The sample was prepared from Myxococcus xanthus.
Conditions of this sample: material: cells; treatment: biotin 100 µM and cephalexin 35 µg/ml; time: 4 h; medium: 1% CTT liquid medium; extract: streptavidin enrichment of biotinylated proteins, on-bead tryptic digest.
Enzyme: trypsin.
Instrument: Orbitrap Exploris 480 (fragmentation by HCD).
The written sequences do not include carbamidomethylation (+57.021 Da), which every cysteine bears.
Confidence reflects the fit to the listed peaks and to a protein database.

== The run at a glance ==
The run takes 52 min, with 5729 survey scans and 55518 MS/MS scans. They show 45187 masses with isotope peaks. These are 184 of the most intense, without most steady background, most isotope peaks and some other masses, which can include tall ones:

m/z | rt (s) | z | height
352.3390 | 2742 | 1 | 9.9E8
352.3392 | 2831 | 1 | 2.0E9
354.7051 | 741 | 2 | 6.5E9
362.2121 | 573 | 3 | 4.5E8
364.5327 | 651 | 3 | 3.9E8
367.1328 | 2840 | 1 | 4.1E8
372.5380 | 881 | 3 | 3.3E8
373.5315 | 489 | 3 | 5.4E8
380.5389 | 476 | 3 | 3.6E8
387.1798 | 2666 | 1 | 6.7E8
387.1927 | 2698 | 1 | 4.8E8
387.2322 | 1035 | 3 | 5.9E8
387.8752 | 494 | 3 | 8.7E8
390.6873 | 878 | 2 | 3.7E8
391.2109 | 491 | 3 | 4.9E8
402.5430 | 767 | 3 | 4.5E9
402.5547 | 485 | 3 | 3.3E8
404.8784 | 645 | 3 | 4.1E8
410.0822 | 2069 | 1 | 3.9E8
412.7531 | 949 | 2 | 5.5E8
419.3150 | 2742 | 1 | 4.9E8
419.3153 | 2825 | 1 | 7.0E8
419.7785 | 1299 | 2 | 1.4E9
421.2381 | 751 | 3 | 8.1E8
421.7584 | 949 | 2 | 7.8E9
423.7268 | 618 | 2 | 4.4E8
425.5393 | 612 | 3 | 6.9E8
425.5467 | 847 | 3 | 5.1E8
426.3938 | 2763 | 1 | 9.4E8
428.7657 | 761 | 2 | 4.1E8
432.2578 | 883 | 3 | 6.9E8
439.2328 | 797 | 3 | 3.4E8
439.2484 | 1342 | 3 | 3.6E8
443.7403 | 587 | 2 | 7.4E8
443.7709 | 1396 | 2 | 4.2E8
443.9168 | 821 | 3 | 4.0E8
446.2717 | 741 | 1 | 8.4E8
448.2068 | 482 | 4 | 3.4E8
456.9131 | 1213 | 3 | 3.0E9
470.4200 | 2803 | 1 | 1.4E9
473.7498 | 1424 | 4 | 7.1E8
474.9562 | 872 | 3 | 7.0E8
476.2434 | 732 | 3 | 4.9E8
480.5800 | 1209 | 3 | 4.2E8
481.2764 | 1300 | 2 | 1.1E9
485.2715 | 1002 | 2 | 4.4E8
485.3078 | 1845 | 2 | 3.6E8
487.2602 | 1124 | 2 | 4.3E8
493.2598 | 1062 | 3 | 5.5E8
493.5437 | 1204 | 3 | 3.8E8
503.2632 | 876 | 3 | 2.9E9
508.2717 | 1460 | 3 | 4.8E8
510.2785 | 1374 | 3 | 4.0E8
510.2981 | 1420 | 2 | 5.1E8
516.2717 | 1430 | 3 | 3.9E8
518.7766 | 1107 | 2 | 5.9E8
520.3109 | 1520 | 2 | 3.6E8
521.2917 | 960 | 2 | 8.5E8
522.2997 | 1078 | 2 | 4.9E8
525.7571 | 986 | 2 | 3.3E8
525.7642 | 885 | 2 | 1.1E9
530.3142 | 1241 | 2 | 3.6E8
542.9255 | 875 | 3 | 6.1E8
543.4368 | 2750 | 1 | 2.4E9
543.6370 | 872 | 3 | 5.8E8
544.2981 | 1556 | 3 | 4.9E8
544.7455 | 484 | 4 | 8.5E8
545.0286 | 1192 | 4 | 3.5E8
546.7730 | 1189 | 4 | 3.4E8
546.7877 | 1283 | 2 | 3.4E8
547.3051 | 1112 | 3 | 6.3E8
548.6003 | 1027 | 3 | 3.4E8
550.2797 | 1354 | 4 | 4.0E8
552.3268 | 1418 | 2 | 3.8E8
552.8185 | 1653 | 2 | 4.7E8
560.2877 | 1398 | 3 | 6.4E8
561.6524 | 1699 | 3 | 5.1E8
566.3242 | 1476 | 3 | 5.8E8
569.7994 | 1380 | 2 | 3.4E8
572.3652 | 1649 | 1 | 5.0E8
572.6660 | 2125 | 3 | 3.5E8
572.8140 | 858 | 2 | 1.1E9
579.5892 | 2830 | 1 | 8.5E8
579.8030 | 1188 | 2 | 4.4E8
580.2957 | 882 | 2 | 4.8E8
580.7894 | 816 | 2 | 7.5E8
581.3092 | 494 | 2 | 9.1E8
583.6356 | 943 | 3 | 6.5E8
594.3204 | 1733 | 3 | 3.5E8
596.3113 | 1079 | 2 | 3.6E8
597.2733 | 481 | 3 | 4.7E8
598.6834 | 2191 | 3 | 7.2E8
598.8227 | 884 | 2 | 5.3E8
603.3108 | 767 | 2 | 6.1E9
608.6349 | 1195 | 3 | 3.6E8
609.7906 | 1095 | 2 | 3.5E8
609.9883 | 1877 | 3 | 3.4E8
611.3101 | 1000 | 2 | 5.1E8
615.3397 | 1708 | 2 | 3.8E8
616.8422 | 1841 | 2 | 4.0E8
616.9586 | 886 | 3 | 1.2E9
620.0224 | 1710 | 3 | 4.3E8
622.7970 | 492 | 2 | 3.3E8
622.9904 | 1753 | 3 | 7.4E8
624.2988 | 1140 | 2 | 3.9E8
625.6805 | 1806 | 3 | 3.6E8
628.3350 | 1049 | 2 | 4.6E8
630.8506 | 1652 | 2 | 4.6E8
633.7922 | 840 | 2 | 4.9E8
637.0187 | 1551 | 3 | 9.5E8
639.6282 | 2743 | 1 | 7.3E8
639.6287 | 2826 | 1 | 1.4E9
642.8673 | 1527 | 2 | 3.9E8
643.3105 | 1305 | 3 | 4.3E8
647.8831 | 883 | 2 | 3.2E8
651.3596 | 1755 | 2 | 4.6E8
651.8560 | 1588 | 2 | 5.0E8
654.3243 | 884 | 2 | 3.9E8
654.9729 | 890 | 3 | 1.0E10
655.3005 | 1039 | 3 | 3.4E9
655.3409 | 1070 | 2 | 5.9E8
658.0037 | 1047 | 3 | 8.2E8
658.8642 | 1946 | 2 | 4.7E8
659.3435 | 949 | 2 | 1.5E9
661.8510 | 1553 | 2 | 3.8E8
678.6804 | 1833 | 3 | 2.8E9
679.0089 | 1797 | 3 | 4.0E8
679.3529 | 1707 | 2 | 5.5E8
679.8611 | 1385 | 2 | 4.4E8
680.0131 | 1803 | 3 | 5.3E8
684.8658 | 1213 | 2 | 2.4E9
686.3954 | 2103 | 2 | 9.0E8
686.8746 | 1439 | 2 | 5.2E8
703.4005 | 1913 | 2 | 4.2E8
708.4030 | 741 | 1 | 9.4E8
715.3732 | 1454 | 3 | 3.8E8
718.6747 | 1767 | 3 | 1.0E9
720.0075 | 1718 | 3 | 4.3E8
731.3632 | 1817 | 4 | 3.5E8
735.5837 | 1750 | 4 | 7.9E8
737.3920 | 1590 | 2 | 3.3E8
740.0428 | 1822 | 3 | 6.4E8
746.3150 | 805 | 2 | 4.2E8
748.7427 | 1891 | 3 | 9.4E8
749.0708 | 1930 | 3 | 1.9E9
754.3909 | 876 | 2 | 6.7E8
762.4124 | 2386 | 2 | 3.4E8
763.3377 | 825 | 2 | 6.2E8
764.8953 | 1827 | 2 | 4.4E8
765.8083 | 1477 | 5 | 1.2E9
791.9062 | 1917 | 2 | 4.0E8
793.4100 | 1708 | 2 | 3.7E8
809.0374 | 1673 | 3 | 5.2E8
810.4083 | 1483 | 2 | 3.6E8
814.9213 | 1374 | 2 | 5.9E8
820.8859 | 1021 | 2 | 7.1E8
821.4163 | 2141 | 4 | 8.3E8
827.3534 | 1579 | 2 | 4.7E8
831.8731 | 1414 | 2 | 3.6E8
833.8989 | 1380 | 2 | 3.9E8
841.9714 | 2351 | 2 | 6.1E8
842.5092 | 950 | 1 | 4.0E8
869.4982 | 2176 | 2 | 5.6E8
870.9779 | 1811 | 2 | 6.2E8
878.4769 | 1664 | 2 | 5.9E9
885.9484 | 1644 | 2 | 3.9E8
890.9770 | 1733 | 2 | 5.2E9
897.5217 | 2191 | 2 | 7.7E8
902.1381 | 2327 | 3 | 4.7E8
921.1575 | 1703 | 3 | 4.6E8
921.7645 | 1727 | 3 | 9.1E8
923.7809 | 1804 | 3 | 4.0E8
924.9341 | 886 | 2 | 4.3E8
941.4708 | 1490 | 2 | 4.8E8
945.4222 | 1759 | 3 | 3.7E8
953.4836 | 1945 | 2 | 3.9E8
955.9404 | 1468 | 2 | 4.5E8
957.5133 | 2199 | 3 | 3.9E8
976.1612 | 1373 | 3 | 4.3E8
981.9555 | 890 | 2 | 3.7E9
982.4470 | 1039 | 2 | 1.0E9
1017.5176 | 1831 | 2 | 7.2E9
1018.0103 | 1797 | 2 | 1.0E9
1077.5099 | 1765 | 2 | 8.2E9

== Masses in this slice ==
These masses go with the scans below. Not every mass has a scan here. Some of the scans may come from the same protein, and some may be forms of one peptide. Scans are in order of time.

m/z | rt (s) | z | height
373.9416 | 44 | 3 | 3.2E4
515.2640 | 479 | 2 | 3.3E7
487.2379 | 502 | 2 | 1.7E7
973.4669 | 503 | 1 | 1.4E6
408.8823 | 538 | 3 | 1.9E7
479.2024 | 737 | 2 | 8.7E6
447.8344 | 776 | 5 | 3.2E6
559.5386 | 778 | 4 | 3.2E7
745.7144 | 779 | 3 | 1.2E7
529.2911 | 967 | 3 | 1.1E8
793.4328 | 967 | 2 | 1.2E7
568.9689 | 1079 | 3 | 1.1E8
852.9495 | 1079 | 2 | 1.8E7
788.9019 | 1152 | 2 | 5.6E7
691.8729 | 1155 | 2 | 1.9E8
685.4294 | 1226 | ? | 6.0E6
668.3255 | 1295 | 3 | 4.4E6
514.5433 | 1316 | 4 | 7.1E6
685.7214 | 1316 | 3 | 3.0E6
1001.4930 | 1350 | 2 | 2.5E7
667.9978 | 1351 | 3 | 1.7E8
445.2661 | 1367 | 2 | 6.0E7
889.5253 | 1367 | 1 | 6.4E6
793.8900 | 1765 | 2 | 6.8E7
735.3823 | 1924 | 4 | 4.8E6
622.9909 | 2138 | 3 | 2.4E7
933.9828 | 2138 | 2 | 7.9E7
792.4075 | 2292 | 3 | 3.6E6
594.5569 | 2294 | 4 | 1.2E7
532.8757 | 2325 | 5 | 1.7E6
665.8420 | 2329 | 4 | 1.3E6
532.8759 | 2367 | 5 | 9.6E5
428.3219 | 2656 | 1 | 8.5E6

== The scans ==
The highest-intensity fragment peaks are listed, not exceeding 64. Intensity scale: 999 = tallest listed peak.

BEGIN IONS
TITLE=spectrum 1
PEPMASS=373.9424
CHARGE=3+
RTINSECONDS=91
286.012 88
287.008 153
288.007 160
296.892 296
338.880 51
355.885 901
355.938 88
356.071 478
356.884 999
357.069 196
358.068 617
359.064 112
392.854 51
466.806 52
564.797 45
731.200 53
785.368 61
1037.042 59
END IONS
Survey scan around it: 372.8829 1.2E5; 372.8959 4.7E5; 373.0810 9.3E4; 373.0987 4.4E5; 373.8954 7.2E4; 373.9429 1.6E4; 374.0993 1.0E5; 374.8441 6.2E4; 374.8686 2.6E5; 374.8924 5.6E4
First choice: no peptide assigned

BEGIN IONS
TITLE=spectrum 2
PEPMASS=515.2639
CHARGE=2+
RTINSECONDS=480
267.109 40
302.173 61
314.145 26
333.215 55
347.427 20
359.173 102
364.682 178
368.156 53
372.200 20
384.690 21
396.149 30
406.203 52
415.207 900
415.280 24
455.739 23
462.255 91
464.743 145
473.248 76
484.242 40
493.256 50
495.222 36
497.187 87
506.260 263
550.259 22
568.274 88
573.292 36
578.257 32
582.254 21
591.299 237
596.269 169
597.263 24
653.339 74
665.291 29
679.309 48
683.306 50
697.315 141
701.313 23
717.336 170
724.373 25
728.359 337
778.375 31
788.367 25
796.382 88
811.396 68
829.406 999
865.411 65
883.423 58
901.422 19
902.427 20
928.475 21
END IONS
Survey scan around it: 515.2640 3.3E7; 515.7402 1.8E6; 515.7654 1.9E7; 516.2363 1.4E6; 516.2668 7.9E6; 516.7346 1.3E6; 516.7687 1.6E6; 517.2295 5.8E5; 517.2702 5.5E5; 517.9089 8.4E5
First choice: TVTHEEVSK
Confidence in the match: confident, 99%
Peak annotations: y7 = 829.406; y7^2 = 415.207; y6 = 728.359; precursor-H2O^2 = 506.260; y5 = 591.299; y6^2 = 364.682; y8^2 = 464.743; b6 = 697.315; y4 = 462.255; b7 = 796.382; b5 = 568.274; y7-H2O = 811.396; b8-H2O = 865.411; b3 = 302.173; b8 = 883.423; y3 = 333.215; internal THE = 368.156; y7-H2O^2 = 406.203; b6-H2O = 679.309; internal HE = 267.109; internal HEEV = 495.222; y5-H2O = 573.292; b7-H2O = 778.375; y8-H2O^2 = 455.739; b5-H2O = 550.259; y8 = 928.475

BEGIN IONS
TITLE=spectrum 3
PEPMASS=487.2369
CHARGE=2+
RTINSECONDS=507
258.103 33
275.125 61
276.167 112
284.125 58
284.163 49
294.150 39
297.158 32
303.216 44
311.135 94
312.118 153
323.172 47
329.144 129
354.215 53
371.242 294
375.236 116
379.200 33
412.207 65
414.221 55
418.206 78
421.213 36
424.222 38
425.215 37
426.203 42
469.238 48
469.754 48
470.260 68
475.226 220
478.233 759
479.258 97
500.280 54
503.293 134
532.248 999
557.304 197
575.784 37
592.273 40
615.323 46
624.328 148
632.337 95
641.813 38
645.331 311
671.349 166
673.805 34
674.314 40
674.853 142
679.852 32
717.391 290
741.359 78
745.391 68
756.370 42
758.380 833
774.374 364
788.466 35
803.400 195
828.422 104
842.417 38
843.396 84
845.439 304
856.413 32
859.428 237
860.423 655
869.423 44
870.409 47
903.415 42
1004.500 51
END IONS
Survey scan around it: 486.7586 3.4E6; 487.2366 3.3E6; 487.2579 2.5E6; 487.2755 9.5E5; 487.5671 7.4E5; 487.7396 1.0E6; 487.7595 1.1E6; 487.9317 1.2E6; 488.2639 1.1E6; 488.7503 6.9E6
First choice: QAELGGGADR
Confidence in the match: confident, 99%
Peak annotations: y6 = 532.248; precursor-H2O^2 = 478.233; y8 = 774.374; y7 = 645.331; y5 = 475.226; b3-NH3 = 312.118; b3 = 329.144; b3-H2O = 311.135; y4 = 418.206; y7^2 = 323.172; y8-H2O = 756.370; b4-H2O = 424.222
Further peaks fit a co-eluting peptide: LTSNGEPVR, 2+, precursor 486.76. Ions: y3 = 371.242; y4 = 500.280; y5 = 557.304; y6 = 671.349; y7 = 758.380; y8 = 859.428

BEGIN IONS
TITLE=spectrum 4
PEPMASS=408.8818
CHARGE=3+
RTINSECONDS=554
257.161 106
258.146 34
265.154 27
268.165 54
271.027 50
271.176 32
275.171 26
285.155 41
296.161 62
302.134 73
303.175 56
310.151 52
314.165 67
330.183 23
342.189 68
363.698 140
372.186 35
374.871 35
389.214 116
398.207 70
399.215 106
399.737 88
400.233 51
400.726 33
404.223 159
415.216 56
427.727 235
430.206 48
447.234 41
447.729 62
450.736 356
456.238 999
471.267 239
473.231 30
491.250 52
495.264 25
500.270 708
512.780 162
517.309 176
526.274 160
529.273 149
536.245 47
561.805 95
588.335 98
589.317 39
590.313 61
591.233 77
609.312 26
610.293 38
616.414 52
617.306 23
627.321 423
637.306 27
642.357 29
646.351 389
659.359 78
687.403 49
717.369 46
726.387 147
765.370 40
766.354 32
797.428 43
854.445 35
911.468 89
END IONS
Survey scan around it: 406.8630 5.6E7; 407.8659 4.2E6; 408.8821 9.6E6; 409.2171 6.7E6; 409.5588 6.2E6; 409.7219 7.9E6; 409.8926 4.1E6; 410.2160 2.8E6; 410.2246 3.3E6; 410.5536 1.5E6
First choice: EALGGAVTHNQK
Confidence in the match: confident, 99%
Peak annotations: y9^2 = 456.238; y5 = 627.321; y8^2 = 427.727; y10^2 = 512.780; y4 = 526.274; y6 = 726.387; y6^2 = 363.698; y3 = 389.214; y7^2 = 399.215; y2-H2O = 257.161; y9 = 911.468; y10^3 = 342.189; y5^2 = 314.165; y9-NH3^2 = 447.729; b3-H2O = 296.161; y7 = 797.428; internal GGAV = 285.155; y9-H2O^2 = 447.234; y5-NH3 = 610.293; y8 = 854.445; y3-NH3 = 372.186; y2-NH3 = 258.146; y2 = 275.171; y5-H2O = 609.312
Further peaks fit a co-eluting peptide: TAELTGAR, 2+, precursor 409.72. Ions: b3 = 302.134; y3 = 303.175; y4 = 404.223; b4 = 415.216; y5 = 517.309; y6 = 646.351

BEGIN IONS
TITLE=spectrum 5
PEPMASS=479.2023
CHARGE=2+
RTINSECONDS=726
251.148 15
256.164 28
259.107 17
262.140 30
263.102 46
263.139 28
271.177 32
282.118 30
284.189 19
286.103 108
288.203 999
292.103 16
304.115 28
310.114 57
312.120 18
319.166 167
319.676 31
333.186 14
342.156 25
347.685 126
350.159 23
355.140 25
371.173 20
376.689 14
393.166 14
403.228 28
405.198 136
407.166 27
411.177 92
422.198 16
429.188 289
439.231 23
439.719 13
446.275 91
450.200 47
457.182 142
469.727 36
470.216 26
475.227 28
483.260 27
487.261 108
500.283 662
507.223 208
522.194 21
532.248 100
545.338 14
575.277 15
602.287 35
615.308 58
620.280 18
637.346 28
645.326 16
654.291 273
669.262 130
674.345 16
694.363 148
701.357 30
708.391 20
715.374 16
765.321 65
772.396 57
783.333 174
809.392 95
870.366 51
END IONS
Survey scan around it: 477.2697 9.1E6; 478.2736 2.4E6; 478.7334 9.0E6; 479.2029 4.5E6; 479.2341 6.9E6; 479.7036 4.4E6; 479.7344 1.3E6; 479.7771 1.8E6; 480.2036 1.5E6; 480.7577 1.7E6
First choice: SSEFGMGDK
Confidence in the match: confident, 99%
Peak annotations: y6 = 654.291; y5 = 507.223; y7 = 783.333; b3-H2O = 286.103; y7-H2O = 765.321; y8 = 870.366; y4 = 450.200; y2 = 262.140; b3 = 304.115
Further peaks fit a co-eluting peptide: FDGHPDLR, 2+, precursor 478.73. Ions: b2 = 263.102; y2 = 288.203; y3 = 403.228; b4 = 457.182; y4 = 500.283; b6 = 669.262; y6 = 694.363; y7 = 809.392

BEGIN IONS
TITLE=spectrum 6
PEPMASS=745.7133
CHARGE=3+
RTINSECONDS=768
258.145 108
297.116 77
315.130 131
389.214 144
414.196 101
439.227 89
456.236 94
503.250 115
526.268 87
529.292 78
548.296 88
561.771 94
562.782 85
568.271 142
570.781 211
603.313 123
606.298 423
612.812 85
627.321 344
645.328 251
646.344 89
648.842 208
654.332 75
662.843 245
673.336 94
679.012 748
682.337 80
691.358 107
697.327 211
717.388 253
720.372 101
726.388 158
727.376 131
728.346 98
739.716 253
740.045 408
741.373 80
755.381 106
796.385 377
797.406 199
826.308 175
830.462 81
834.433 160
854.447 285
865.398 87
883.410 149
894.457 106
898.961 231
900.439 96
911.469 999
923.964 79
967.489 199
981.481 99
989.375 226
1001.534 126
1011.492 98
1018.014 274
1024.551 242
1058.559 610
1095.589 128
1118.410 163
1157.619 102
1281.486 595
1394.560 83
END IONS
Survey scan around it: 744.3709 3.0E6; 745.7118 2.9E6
Relative to scan 4, the neutral mass is about 1010.49 Da heavier. The peaks in common include that scan's y3, y4, y5, y6, y8, y9 and y9^2. Moved by the same mass, divided by the ion's charge: scan 4's y10^2 to 1018.014 (y19^2 here), y10^3 to 679.012 (y19^3 here).
First choice: TVTHEEVSKEALGGAVTHNQK
Confidence in the match: confident, 99%
Peak annotations: y9 = 911.469; y19^3 = 679.012; y20-H2O^2 = 1058.559; b11^2 = 606.298; precursor-NH3^3 = 740.045; b7 = 796.385; y5 = 627.321; y8 = 854.447; y19^2 = 1018.014; precursor-H2O^3 = 739.716; y18^3 = 645.328; b12^2 = 662.843; y10 = 1024.551; y17^2 = 898.961; b10^2 = 570.781; b6 = 697.327; y18^2 = 967.489; y16^2 = 834.433; y6 = 726.388; b8 = 883.410; y3 = 389.214; b5 = 568.271; y11 = 1095.589; y2-NH3 = 258.145; b13^2 = 691.358; y9-NH3 = 894.457; b15^2 = 755.381; y14^2 = 720.372; b9 = 1011.492; b10-H2O^2 = 561.771; y9^2 = 456.236; b4 = 439.227; y11^2 = 548.296; y4 = 526.268; b8-H2O = 865.398; y12^2 = 612.812; b13-H2O^2 = 682.337; b18^2 = 923.964; b12-NH3^2 = 654.332

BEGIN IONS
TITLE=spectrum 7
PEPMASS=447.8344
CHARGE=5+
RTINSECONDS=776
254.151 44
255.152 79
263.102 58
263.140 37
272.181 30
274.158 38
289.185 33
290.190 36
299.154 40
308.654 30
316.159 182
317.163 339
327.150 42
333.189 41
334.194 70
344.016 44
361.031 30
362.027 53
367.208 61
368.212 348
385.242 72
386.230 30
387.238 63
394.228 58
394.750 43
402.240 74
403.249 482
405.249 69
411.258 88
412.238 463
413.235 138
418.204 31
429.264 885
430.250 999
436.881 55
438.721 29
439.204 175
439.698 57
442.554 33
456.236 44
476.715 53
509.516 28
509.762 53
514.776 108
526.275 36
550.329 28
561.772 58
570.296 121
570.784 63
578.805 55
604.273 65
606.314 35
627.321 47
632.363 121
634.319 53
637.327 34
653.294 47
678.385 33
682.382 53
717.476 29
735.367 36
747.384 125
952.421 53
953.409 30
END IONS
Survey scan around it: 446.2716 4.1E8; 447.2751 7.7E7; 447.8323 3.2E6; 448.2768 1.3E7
The same neutral mass as scan 6, in a different charge state and at about the same time. Shared peaks include that scan's b10^2, y4, y5 and y9^2.
First choice: TVTHEEVSKEALGGAVTHNQK
Confidence in the match: tentative, 60%
Runners-up: anything else (tentative, 40%)
Peak annotations: b10^2 = 570.784; b10-H2O^2 = 561.772; y5 = 627.321; y9^2 = 456.236; y4 = 526.275

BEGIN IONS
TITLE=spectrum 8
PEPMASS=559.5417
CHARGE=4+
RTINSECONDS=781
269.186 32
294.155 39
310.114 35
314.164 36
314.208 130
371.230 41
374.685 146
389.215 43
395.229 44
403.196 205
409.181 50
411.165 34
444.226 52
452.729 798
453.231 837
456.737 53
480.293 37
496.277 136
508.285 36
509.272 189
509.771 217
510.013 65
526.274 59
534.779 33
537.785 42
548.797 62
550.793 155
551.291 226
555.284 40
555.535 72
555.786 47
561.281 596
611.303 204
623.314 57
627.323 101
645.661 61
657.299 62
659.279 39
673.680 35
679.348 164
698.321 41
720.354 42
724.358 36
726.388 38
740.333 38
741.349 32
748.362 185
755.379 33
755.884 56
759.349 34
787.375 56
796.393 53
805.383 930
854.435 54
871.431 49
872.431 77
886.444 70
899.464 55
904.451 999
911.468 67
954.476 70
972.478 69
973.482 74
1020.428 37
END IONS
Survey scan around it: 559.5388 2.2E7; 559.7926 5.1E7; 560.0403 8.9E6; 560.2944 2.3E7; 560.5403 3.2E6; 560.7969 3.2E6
Same neutral mass as scan 6, in a different charge state and at about the same time. Recurring here: scan 6's b7, b15^2, y3, y4, y5, y6, y8 and y9.
First choice: TVTHEEVSKEALGGAVTHNQK
Confidence in the match: fairly confident, 90%
Peak annotations: y5 = 627.323; precursor-NH3^4 M+1 = 555.535; b19-NH3^2 = 972.478; y9 = 911.468; y4 = 526.274; b15^2 M+1 = 755.884; y8 = 854.435; b7 = 796.393; precursor-NH3^4 M+2 = 555.786; y3 = 389.215; precursor-NH3^4 = 555.284; y6 = 726.388; y5^2 = 314.164; b15^2 = 755.379

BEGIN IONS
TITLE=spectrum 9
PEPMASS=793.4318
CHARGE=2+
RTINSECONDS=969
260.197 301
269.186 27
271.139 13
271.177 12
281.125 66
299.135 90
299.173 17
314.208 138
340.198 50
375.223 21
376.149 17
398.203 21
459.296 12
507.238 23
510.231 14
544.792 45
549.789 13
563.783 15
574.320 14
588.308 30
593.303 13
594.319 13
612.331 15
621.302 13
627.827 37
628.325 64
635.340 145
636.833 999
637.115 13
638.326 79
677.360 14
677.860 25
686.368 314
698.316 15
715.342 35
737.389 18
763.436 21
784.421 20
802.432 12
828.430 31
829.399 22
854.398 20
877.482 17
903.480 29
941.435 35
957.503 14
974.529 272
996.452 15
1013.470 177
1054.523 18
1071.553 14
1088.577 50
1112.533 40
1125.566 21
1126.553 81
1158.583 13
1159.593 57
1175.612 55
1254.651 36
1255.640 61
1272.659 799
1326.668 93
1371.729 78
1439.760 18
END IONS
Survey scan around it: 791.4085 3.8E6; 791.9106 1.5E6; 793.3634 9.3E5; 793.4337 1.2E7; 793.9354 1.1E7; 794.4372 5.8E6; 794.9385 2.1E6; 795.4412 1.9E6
First choice: TIVPSNPNKPYDIK
Confidence in the match: confident, 99%
Peak annotations: y11^2 = 636.833; y11 = 1272.659; y12^2 = 686.368; y2 = 260.197; y8 = 974.529; y5 = 635.340; b3 = 314.208; b12 = 1326.668; internal PSN = 299.135; internal PSNPNK = 638.326; y12 = 1371.729; internal PSN-H2O = 281.125; y11-NH3^2 = 628.325; y11-NH3 = 1255.640; y10 = 1175.612; internal PNK = 340.198; y9 = 1088.577; y9^2 = 544.792; y11-H2O^2 = 627.827; y11-H2O = 1254.651; internal PNKPYD = 715.342; y10^2 = 588.308; y12-NH3^2 = 677.860; y3 = 375.223; y6 = 763.436; internal VPSN = 398.203; precursor-H2O^2 = 784.421; b13 = 1439.760; y7 = 877.482; internal PYD = 376.149; b6 = 612.331; y8-NH3 = 957.503; internal PSNPN = 510.231; y12-H2O^2 = 677.360; y9-NH3 = 1071.553; y10-NH3 = 1158.583; b6-H2O = 594.319
Further peaks fit a co-eluting peptide: NDTEALSGVSSEYGR, 2+, precursor 792.86. Ions: y6 = 698.316; y8 = 854.398; y9 = 941.435; y10 = 1054.523

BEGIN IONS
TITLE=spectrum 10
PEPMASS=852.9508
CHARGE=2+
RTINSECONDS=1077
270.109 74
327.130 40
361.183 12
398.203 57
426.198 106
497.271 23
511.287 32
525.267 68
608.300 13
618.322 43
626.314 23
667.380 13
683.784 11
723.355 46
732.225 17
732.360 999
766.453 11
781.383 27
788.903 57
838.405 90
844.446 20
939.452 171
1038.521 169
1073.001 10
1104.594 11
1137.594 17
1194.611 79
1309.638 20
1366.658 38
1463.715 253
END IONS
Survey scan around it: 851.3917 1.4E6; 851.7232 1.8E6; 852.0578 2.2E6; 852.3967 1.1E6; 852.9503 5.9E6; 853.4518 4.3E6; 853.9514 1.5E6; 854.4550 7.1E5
First choice: KIPGDGVVTGYGTVEGR
Confidence in the match: confident, 99%
Peak annotations: y15^2 = 732.360; y15 = 1463.715; y9 = 939.452; y10 = 1038.521; internal PGDGV = 426.198; y8 = 838.405; y12 = 1194.611; internal PGD = 270.109; internal PGDGVV = 525.267; y16^2 = 788.903; y15-H2O^2 = 723.355; y6 = 618.322; internal PGDG = 327.130; y14 = 1366.658; b5 = 511.287; y7 = 781.383; y13 = 1309.638; y11 = 1137.594; b7 = 667.380; y3 = 361.183; b8 = 766.453

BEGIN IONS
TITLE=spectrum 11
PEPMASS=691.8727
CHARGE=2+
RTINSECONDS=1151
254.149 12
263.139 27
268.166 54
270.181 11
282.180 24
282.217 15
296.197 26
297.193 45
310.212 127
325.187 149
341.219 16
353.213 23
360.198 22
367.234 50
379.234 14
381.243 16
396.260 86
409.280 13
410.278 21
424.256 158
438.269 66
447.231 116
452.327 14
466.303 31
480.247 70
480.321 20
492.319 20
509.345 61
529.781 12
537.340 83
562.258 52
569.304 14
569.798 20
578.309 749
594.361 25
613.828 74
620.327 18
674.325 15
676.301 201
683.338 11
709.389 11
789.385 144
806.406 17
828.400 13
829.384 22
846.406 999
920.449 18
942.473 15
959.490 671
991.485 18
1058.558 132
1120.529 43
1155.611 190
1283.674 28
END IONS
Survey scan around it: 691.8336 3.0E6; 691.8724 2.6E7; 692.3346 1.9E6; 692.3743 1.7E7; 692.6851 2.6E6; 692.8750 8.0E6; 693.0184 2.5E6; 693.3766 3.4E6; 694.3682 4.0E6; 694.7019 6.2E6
First choice: VGAPVIGLNDSGGAR
Confidence in the match: confident, 99%
Peak annotations: y9 = 846.406; y12^2 = 578.309; y10 = 959.490; y7 = 676.301; y12 = 1155.611; b5 = 424.256; b4 = 325.187; y8 = 789.385; y11 = 1058.558; internal PVI = 310.212; y5 = 447.231; a5 = 396.260; b6 = 537.340; y13^2 = 613.828; y10^2 = 480.247; a6 = 509.345; internal APV = 268.166; y6 = 562.258; internal PVIG = 367.234; a4 = 297.193; y14 = 1283.674; b7 = 594.361; y4 = 360.198; y9-NH3 = 829.384; y12-NH3^2 = 569.798; internal PVIGL = 480.321; y12-H2O^2 = 569.304; y9-H2O = 828.400; y11^2 = 529.781; internal VIG = 270.181
Further peaks fit a co-eluting peptide: YVEANWSSDAIK, 2+, precursor 691.83. Ions: b2 = 263.139; y6 = 620.327; y7 = 806.406; y8 = 920.449; y9 = 991.485; y10 = 1120.529

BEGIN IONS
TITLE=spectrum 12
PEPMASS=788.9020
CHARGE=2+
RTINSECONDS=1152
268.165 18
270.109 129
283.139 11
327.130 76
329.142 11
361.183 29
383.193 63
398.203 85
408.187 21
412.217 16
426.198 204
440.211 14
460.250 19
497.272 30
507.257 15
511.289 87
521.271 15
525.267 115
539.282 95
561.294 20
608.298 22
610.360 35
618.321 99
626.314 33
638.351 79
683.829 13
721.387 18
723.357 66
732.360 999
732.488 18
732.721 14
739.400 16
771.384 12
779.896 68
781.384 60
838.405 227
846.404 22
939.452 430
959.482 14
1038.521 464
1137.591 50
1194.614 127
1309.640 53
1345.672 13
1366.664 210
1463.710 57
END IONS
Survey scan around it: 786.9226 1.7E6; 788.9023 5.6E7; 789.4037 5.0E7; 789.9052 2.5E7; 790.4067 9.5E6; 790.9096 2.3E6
Compared with scan 10, this peptide measures about 128.10 Da lighter. Recurring here: that scan's y9, y10, y11, y12, y13, y14, y15 and y15^2. Shifted by that mass: that scan's b5 to 383.193 (b4 here), b7 to 539.282 (b6 here), b8 to 638.351 (b7 here).
First choice: IPGDGVVTGYGTVEGR
Confidence in the match: confident, 99%
Peak annotations: y15^2 = 732.360; y10 = 1038.521; y9 = 939.452; y8 = 838.405; y14 = 1366.664; internal PGDGV = 426.198; internal PGD = 270.109; y12 = 1194.614; internal PGDGVV = 525.267; y6 = 618.321; b6 = 539.282; a6 = 511.289; b7 = 638.351; internal PGDG = 327.130; precursor-H2O^2 = 779.896; y15-H2O^2 = 723.357; b4 = 383.193; y7 = 781.384; y15 = 1463.710; y13 = 1309.640; y11 = 1137.591; a7 = 610.360; y3 = 361.183; y5 = 561.294; y4 = 460.250; b8-H2O = 721.387; b3 = 268.165; a5 = 412.217; b8 = 739.400; b6-H2O = 521.271; b5 = 440.211; b10 = 959.482; b14 = 1345.672; y14^2 = 683.829

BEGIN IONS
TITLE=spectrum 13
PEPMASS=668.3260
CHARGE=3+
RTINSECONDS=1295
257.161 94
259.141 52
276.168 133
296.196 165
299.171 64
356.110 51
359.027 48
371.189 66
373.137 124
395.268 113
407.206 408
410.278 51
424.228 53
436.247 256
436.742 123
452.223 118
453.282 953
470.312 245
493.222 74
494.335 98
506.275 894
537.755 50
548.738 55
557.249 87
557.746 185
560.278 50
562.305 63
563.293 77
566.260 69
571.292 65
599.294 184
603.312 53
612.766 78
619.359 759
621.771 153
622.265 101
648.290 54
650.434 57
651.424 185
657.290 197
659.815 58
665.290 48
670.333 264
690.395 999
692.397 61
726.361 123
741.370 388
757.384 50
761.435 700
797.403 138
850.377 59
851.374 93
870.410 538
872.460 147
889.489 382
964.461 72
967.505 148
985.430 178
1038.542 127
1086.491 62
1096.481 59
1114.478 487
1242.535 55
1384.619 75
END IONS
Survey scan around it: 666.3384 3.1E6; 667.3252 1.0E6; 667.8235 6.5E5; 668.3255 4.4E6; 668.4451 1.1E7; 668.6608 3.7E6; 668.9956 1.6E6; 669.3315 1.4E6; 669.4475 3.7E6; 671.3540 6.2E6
First choice: SGVAHFAAEN(deam)EQAAIVMTR
Confidence in the match: confident, 99%
Peak annotations: y6 = 690.395; y4 = 506.275; y5 = 619.359; y7 = 761.435; b9 = 870.410; b11 = 1114.478; y3 = 407.206; b8 = 741.370; y8 = 889.489; b7 = 670.333; y8-H2O^2 = 436.247; b13^2 = 657.290; b11^2 = 557.746; b6 = 599.294; b10 = 985.430; b12^2 = 621.771; y8-NH3 = 872.460; y2 = 276.168; internal N(deam)EQ = 373.137; y8-NH3^2 = 436.742; b5 = 452.223; b12-H2O^2 = 612.766; b14 = 1384.619; b10^2 = 493.222; b8^2 = 371.189; a11 = 1086.491; b11-H2O = 1096.481; b12 = 1242.535; b11-H2O^2 = 548.738; b13-H2O^2 = 648.290; a5 = 424.228; y2-NH3 = 259.141

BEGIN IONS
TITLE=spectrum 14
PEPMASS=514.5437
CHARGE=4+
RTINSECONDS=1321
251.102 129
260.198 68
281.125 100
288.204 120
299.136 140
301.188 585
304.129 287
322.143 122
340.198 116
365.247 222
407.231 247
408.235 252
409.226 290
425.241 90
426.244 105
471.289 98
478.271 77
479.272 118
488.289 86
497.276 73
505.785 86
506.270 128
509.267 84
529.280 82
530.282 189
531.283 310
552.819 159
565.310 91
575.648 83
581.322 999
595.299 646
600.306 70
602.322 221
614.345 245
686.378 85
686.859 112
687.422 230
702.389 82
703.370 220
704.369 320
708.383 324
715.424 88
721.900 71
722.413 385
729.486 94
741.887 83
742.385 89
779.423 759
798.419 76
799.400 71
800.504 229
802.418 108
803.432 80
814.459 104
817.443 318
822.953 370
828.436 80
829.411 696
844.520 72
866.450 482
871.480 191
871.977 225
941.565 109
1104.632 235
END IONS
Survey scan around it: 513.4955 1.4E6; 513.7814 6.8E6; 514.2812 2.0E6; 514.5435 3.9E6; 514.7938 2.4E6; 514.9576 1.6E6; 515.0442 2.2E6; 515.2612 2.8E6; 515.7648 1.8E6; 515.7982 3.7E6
Relative to scan 9, the neutral mass is about 469.30 Da heavier. Shared peaks include scan 9's y2. Shifted by that mass, divided by the ion's charge: scan 9's y3 to 844.520 (y7 here), y5 to 1104.632 (y9 here), y10^2 to 822.953 (y14^2 here), y11^2 to 871.480 (y15^2 here).
First choice: TIVPSNPNKPYDIKEVIK
Confidence in the match: confident, 99%
Peak annotations: y15^3 = 581.322; y12^2 = 722.413; y14^2 = 822.953; y16^3 = 614.345; y9 = 1104.632; y15^2 M+1 = 871.977; y6^2 = 365.247; y15^2 = 871.480; y9^2 = 552.819; internal PSN = 299.136; internal PNK = 340.198; internal PSN-H2O = 281.125; y6 = 729.486; y7 = 844.520; y2 = 260.198
Further peaks fit a co-eluting peptide: YSALWYAR, 2+, precursor 515.26. Ions: b2 = 251.102; b3 = 322.143; y4 = 595.299; y5 = 708.383; y6 = 779.423; y7 = 866.450

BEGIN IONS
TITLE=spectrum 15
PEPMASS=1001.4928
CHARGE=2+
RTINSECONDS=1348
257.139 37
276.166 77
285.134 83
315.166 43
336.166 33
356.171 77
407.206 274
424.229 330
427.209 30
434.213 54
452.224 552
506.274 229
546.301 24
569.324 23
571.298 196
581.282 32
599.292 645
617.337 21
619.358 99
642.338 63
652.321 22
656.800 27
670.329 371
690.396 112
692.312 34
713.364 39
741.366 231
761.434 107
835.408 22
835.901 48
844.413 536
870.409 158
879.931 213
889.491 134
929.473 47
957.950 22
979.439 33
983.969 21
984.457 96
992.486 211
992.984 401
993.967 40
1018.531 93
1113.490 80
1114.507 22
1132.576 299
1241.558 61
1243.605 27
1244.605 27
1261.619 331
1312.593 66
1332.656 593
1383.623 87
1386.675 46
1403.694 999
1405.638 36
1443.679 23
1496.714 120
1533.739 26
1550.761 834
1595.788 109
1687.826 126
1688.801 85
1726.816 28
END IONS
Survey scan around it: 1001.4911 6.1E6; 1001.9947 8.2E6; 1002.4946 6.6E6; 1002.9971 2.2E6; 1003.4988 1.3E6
Against scan 13, the neutral mass is about 0.99 Da lighter. Shared peaks include scan 13's b9, y2, y3, y4, y5, y6, y7 and y8. Shifted by that mass, divided by the ion's charge: that scan's b10 to 984.457, b11 to 1113.490, b12 to 1241.558, b13^2 to 656.800, b14 to 1383.623.
First choice: SGVAHFAAENEQAAIVMTR
Confidence in the match: confident, 99%
Peak annotations: y13 = 1403.694; y14 = 1550.761; b6 = 599.292; y12 = 1332.656; b5 = 452.224; y15^2 = 844.413; precursor-NH3^2 = 992.984; b7 = 670.329; y11 = 1261.619; a5 = 424.229; y10 = 1132.576; y3 = 407.206; b8 = 741.366; y4 = 506.274; y16^2 = 879.931; precursor-H2O^2 = 992.486; a6 = 571.298; b9 = 870.409; y8 = 889.491; y15 = 1687.826; b15 = 1496.714; y6 = 690.396; b16 = 1595.788; y7 = 761.434; y5 = 619.358; b10 = 984.457; y9 = 1018.531; b14 = 1383.623; internal HF = 285.134; b11 = 1113.490; y2 = 276.166; internal AHF = 356.171; b13 = 1312.593; a7 = 642.338; b12 = 1241.558; b5-H2O = 434.213; y15-NH3^2 = 835.901; y17^2 = 929.473; y13-NH3 = 1386.675; b4 = 315.166; internal HF-CO = 257.139; b14^2 = 692.312; b6-H2O = 581.282; internal AHFA = 427.209; b17 = 1726.816; b13^2 = 656.800; y11-H2O M+1 = 1244.605; y11-H2O = 1243.605; y14-NH3 = 1533.739; y15-H2O^2 = 835.408; b7-H2O = 652.321

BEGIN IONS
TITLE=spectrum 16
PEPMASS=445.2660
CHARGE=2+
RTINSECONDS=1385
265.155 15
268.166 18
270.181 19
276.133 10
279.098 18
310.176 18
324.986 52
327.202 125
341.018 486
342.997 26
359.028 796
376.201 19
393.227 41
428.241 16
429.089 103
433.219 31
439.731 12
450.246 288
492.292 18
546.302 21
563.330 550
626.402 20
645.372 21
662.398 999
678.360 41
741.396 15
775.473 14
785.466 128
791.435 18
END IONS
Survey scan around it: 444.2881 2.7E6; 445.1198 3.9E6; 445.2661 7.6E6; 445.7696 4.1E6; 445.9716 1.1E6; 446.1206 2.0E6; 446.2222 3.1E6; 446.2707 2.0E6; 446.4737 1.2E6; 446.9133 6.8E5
First choice: NIVIGFAR
Confidence in the match: confident, 99%
Peak annotations: y6 = 662.398; y5 = 563.330; y4 = 450.246; b3 = 327.202; y3 = 393.227; y4-NH3 = 433.219; y6-NH3 = 645.372; y5-NH3 = 546.302; y3-NH3 = 376.201; internal VIG = 270.181; b3-NH3 = 310.176; internal GFA = 276.133

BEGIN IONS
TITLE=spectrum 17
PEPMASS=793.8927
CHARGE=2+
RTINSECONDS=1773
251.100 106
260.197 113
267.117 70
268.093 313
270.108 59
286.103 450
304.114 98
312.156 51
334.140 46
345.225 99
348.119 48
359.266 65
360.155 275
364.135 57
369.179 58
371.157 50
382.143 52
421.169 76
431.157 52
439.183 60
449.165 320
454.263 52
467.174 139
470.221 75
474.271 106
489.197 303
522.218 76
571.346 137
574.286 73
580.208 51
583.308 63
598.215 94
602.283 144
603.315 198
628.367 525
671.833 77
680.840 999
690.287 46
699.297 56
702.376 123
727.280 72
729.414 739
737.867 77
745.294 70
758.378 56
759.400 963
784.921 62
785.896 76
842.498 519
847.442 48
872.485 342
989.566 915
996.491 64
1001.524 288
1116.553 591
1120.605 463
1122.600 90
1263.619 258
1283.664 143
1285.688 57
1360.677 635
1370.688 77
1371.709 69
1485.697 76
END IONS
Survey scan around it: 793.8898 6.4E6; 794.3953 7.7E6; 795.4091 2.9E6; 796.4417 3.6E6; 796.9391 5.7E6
First choice: DTSYMFITGPDVIK
Confidence in the match: confident, 99%
Peak annotations: y9 = 989.566; y7 = 729.414; y6 = 628.367; y8 = 842.498; y10 = 1120.605; b3-H2O = 286.103; b4-H2O = 449.165; y11 = 1283.664; b4 = 467.174; y5 = 571.346; y2 = 260.197; b3 = 304.114; b5 = 598.215; y12 = 1370.688; b6-H2O = 727.280; y3 = 359.266; a4 = 439.183; internal GPD = 270.108; internal GPDV = 369.179; internal SYM-H2O = 364.135; internal SYM = 382.143; b5-H2O = 580.208; internal PDV = 312.156; internal TGPD = 371.157

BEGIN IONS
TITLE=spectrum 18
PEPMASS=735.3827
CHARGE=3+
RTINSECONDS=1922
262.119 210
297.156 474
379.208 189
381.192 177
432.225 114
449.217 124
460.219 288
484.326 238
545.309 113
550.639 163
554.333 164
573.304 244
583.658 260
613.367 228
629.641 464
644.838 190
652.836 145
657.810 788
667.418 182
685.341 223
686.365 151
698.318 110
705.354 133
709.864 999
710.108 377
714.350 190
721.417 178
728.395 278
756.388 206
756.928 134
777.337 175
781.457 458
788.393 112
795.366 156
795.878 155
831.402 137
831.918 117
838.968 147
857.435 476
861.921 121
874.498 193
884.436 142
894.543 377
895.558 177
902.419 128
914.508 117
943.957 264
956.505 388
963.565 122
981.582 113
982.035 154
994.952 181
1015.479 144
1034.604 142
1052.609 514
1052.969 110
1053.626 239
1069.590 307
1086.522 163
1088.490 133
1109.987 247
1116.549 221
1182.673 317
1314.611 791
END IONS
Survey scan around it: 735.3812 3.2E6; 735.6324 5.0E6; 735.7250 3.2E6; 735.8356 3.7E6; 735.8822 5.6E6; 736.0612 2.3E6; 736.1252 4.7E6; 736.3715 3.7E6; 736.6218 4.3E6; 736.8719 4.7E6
First choice: no reliable match
Several fragments fit a peptide of similar m/z: AGNSQAPFHILLVEDEPVIR, 3+, precursor 735.72. Ions: y4 = 484.326; y5 = 613.367; y6 = 728.395; y7 = 857.435; y8 = 956.505; y9 = 1069.590; y10 = 1182.673

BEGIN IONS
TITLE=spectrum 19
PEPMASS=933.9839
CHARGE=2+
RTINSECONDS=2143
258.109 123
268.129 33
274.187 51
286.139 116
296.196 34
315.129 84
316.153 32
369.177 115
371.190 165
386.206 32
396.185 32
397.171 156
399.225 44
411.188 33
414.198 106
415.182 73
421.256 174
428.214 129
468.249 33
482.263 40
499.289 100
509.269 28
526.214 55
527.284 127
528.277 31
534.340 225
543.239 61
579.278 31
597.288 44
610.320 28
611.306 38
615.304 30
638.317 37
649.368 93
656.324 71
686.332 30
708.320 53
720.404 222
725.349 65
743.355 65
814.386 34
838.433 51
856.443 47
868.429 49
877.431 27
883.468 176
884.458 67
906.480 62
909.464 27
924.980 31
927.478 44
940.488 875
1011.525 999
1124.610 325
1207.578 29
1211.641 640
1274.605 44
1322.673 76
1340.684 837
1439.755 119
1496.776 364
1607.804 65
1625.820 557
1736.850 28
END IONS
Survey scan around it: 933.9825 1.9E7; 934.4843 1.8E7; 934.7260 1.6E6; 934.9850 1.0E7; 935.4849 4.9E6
First choice: IQEGVESLAGYADIFVR
Confidence in the match: confident, 99%
Peak annotations: y9 = 1011.525; y8 = 940.488; y12 = 1340.684; y11 = 1211.641; y15 = 1625.820; y14 = 1496.776; y10 = 1124.610; y4 = 534.340; y6 = 720.404; y7 = 883.468; y3 = 421.256; b3 = 371.190; b4 = 428.214; b5 = 527.284; internal QE = 258.109; y13 = 1439.755; internal EGV = 286.139; internal QEGV = 414.198; a5 = 499.289; y5 = 649.368; internal QEG = 315.129; y12-H2O = 1322.673; internal EGVE = 415.182; b6 = 656.324; y15-H2O = 1607.804; b7 = 743.355; b7-H2O = 725.349; b8-H2O = 838.433; y2 = 274.187; y16-H2O^2 = 868.429; b8 = 856.443; b9 = 927.478; b6-H2O = 638.317; b4-NH3 = 411.188; internal EGV-H2O = 268.129; internal VES = 316.153; precursor-H2O^2 = 924.980; y16-NH3 = 1736.850; b5-H2O = 509.269; b9-H2O = 909.464

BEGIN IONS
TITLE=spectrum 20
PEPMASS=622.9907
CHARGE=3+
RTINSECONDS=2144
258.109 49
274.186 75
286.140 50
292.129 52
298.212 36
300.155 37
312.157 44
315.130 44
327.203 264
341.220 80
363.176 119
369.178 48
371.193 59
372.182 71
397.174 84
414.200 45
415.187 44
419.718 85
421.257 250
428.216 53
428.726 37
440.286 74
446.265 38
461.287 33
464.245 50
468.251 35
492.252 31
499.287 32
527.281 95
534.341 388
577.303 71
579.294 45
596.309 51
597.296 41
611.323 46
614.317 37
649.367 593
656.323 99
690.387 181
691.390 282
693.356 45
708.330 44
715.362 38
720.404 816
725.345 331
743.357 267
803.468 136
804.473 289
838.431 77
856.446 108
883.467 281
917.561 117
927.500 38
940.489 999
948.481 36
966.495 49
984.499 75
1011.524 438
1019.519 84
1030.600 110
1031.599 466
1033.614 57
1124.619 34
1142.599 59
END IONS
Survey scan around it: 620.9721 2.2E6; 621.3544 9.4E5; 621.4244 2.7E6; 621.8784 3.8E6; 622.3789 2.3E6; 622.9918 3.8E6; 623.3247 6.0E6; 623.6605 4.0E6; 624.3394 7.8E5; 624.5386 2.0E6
Same neutral mass as scan 19, at another charge and at about the same time. The peaks in common include that scan's y3, y4, y5, y6, y7, y8, y9 and y10.
First choice: IQEGVESLAGYADIFVR
Confidence in the match: confident, 99%
Peak annotations: y8 = 940.489; y6 = 720.404; y5 = 649.367; y9 = 1011.524; y4 = 534.341; b7-H2O = 725.345; y7 = 883.467; b7 = 743.357; y3 = 421.257; b8 = 856.446; b6 = 656.323; b5 = 527.281; b8-H2O = 838.431; y2 = 274.186; b10 = 984.499; b3 = 371.193; b4 = 428.216; internal AGY = 292.129; internal EGV = 286.140; internal QE = 258.109; b10-H2O = 966.495; internal QEGV = 414.200; internal QEG = 315.130; a7 = 715.362; internal ADI = 300.155; y10 = 1124.619; a5 = 499.287
Further peaks fit a co-eluting peptide: LVNLILMDAIK, 2+, precursor 621.88. Ions: b3 = 327.203; b4 = 440.286; y5 = 577.303; y6 = 690.387; y7 = 803.468; y9 = 1030.600

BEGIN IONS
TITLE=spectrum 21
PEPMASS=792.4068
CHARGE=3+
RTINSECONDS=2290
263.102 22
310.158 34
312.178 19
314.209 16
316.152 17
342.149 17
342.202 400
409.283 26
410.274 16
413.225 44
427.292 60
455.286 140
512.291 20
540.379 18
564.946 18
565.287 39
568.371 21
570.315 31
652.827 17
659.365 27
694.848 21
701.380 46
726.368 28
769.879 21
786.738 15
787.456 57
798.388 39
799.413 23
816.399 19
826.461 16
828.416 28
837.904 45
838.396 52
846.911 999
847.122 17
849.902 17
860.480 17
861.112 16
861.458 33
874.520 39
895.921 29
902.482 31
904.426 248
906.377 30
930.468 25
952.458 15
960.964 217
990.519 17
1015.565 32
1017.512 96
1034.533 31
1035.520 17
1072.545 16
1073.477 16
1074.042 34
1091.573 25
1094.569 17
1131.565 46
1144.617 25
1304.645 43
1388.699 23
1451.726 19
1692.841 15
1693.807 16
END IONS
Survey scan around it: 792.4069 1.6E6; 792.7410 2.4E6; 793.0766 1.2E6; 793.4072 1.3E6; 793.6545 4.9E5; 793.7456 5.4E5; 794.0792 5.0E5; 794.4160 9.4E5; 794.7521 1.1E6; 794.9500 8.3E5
First choice: IDLLLDPGSFCELDKFVTHR
Confidence in the match: confident, 99%
Peak annotations: y14^2 = 846.911; b3 = 342.202; y15^2 = 904.426; y16^2 = 960.964; b4 = 455.286; y17^2 = 1017.512; a4 = 427.292; y6 = 787.456; y14-NH3^2 = 838.396; y19^2 = 1131.565; y14-H2O^2 = 837.904; y3 = 413.225; y10 = 1304.645; y13^2 = 798.388; y18^2 = 1074.042; y8 = 1015.565; y7 = 902.482; y15-NH3^2 = 895.921; y11^2 = 726.368; y5 = 659.365; y9 = 1144.617; b5 = 568.371; y12^2 = 769.879; y4 = 512.291; y11 = 1451.726; y2 = 312.178; a5 = 540.379; y10^2 = 652.827; a3 = 314.209; precursor-NH3^3 = 786.738; y16-NH3^2 = 952.458; y14 = 1692.841

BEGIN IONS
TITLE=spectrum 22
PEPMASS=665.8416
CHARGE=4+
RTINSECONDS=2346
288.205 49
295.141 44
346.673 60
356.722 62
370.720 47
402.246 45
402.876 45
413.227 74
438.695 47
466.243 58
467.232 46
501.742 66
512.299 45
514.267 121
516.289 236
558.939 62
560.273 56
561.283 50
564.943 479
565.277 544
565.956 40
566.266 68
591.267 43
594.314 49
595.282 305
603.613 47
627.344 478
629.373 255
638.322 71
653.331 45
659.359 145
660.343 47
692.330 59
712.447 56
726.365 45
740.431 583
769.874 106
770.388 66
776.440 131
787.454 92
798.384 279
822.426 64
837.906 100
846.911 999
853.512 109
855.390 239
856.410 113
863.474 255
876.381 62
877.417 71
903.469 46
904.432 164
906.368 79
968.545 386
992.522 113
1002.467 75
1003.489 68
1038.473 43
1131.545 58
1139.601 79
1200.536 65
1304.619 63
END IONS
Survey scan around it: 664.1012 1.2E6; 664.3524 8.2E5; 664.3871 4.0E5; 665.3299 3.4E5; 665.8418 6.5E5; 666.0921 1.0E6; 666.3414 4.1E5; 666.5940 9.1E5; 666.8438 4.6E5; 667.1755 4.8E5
Relative to scan 21, this peptide measures about 285.14 Da heavier. The peaks in common include scan 21's y6, y10, y11^2, y12^2, y13^2, y14^2, y15^2 and y19^2. Moved by the same mass: scan 21's b3 to 627.344 (b5 here), b4 to 740.431 (b6 here), b5 to 853.512 (b7 here).
First choice: ERIDLLLDPGSFCELDKFVTHR
Confidence in the match: confident, 99%
Peak annotations: y14^2 = 846.911; b6 = 740.431; y14^3 M+1 = 565.277; y14^3 = 564.943; b5 = 627.344; b8 = 968.545; y13^2 = 798.384; y15^2 = 904.432; y5 = 659.359; b4 = 514.267; b7 = 853.512; y12^2 = 769.874; y14-H2O^2 = 837.906; y6 = 787.454; y3 = 413.227; y10 = 1304.619; y19^2 = 1131.545; b6^2 = 370.720; y4 = 512.299; y11^2 = 726.365
Further peaks fit a co-eluting peptide: THNLEPYFESFINNLR, 3+, precursor 665.33. Ions: y2 = 288.205; y3 = 402.246; b4 = 466.243; y4 = 516.289; b5 = 595.282; y5 = 629.373; y6 = 776.440; y7 = 863.474; b8 = 1002.467

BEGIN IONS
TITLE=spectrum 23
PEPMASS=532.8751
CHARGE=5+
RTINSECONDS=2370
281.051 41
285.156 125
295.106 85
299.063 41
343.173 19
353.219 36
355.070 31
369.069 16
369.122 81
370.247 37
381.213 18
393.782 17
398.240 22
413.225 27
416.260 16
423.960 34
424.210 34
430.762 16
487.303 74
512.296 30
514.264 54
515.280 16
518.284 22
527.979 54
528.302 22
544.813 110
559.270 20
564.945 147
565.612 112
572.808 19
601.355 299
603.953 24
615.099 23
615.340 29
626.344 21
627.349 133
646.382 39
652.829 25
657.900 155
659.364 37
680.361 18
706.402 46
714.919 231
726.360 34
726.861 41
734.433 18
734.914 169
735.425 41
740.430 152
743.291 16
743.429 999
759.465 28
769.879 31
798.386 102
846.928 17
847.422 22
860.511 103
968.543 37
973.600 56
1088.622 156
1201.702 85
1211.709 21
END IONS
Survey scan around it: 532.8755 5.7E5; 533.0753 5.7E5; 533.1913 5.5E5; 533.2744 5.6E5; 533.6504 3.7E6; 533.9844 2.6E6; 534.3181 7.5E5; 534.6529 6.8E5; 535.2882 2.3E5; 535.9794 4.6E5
Same neutral mass as scan 22, in a different charge state and at about the same time. Recurring here: that scan's b8, y3, y4, y5, y11^2, y12^2, y13^2 and y14^3.
First choice: ERIDLLLDPGSFCELDKFVTHR
Confidence in the match: confident, 99%
Peak annotations: b6 = 740.430; y14^3 = 564.945; b5 = 627.349; y13^2 = 798.386; b4 = 514.264; y11^2 M+1 = 726.861; y5 = 659.364; b8 = 968.543; y11^2 = 726.360; y12^2 = 769.879; y4 = 512.296; y3 = 413.225; y10^2 = 652.829; y9^2 = 572.808
Further peaks fit a co-eluting peptide: IGNLLDITLKELEK, 3+, precursor 533.65. Ions: b3 = 285.156; b4 = 398.240; y4 = 518.284; y5 = 646.382; y6 = 759.465; y7 = 860.511; y8 = 973.600; y9 = 1088.622; y10 = 1201.702

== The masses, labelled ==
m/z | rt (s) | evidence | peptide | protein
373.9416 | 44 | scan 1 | unassigned | -
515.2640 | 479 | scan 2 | TVTHEEVSK | pccB
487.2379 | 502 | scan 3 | QAELGGGADR | pccB
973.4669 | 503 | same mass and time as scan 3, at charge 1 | QAELGGGADR | pccB
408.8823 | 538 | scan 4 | EALGGAVTHNQK | pccB
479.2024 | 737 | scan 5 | SSEFGMGDK | pccB
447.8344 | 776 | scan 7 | TVTHEEVSKEALGGAVTHNQK (uncertain) | pccB, if the peptide is right
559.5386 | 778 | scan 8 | TVTHEEVSKEALGGAVTHNQK | pccB
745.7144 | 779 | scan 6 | TVTHEEVSKEALGGAVTHNQK | pccB
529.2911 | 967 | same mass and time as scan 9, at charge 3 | TIVPSNPNKPYDIK | pccB
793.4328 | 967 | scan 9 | TIVPSNPNKPYDIK | pccB
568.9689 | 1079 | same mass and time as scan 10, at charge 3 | KIPGDGVVTGYGTVEGR | pccB
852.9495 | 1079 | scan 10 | KIPGDGVVTGYGTVEGR | pccB
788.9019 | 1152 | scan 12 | IPGDGVVTGYGTVEGR | pccB
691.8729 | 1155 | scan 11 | VGAPVIGLNDSGGAR | pccB
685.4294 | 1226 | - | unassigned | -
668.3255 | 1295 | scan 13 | SGVAHFAAEN(deam)EQAAIVMTR | pccB
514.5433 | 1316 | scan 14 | TIVPSNPNKPYDIKEVIK | pccB
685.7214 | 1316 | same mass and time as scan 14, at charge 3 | TIVPSNPNKPYDIKEVIK | pccB
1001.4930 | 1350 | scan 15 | SGVAHFAAENEQAAIVMTR | pccB
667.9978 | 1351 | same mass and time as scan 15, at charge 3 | SGVAHFAAENEQAAIVMTR | pccB
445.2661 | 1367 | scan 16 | NIVIGFAR | pccB
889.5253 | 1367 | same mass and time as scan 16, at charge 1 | NIVIGFAR | pccB
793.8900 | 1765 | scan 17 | DTSYMFITGPDVIK | pccB
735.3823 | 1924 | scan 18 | unassigned | -
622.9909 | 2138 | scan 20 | IQEGVESLAGYADIFVR | pccB
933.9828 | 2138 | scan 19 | IQEGVESLAGYADIFVR | pccB
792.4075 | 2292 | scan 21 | IDLLLDPGSFCELDKFVTHR | pccB
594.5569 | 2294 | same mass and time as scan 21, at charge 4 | IDLLLDPGSFCELDKFVTHR | pccB
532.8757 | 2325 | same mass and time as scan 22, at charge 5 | ERIDLLLDPGSFCELDKFVTHR | pccB
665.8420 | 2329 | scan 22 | ERIDLLLDPGSFCELDKFVTHR | pccB
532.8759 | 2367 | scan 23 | ERIDLLLDPGSFCELDKFVTHR | pccB
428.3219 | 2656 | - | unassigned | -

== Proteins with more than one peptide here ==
- Scans 2, 3, 4, 5, 6, 8, 9, 10, 11, 12, 13, 14, 15, 16, 17, 19, 20, 21, 22 and 23: 16 peptides of Propionyl-CoA carboxylase beta chain (pccB, Q1DDA0). These scans cover residues 20-29, 43-90, 124-155, 192-245, 277-294 and 312-319 of its 520 residues. Scan 7 may belong here too.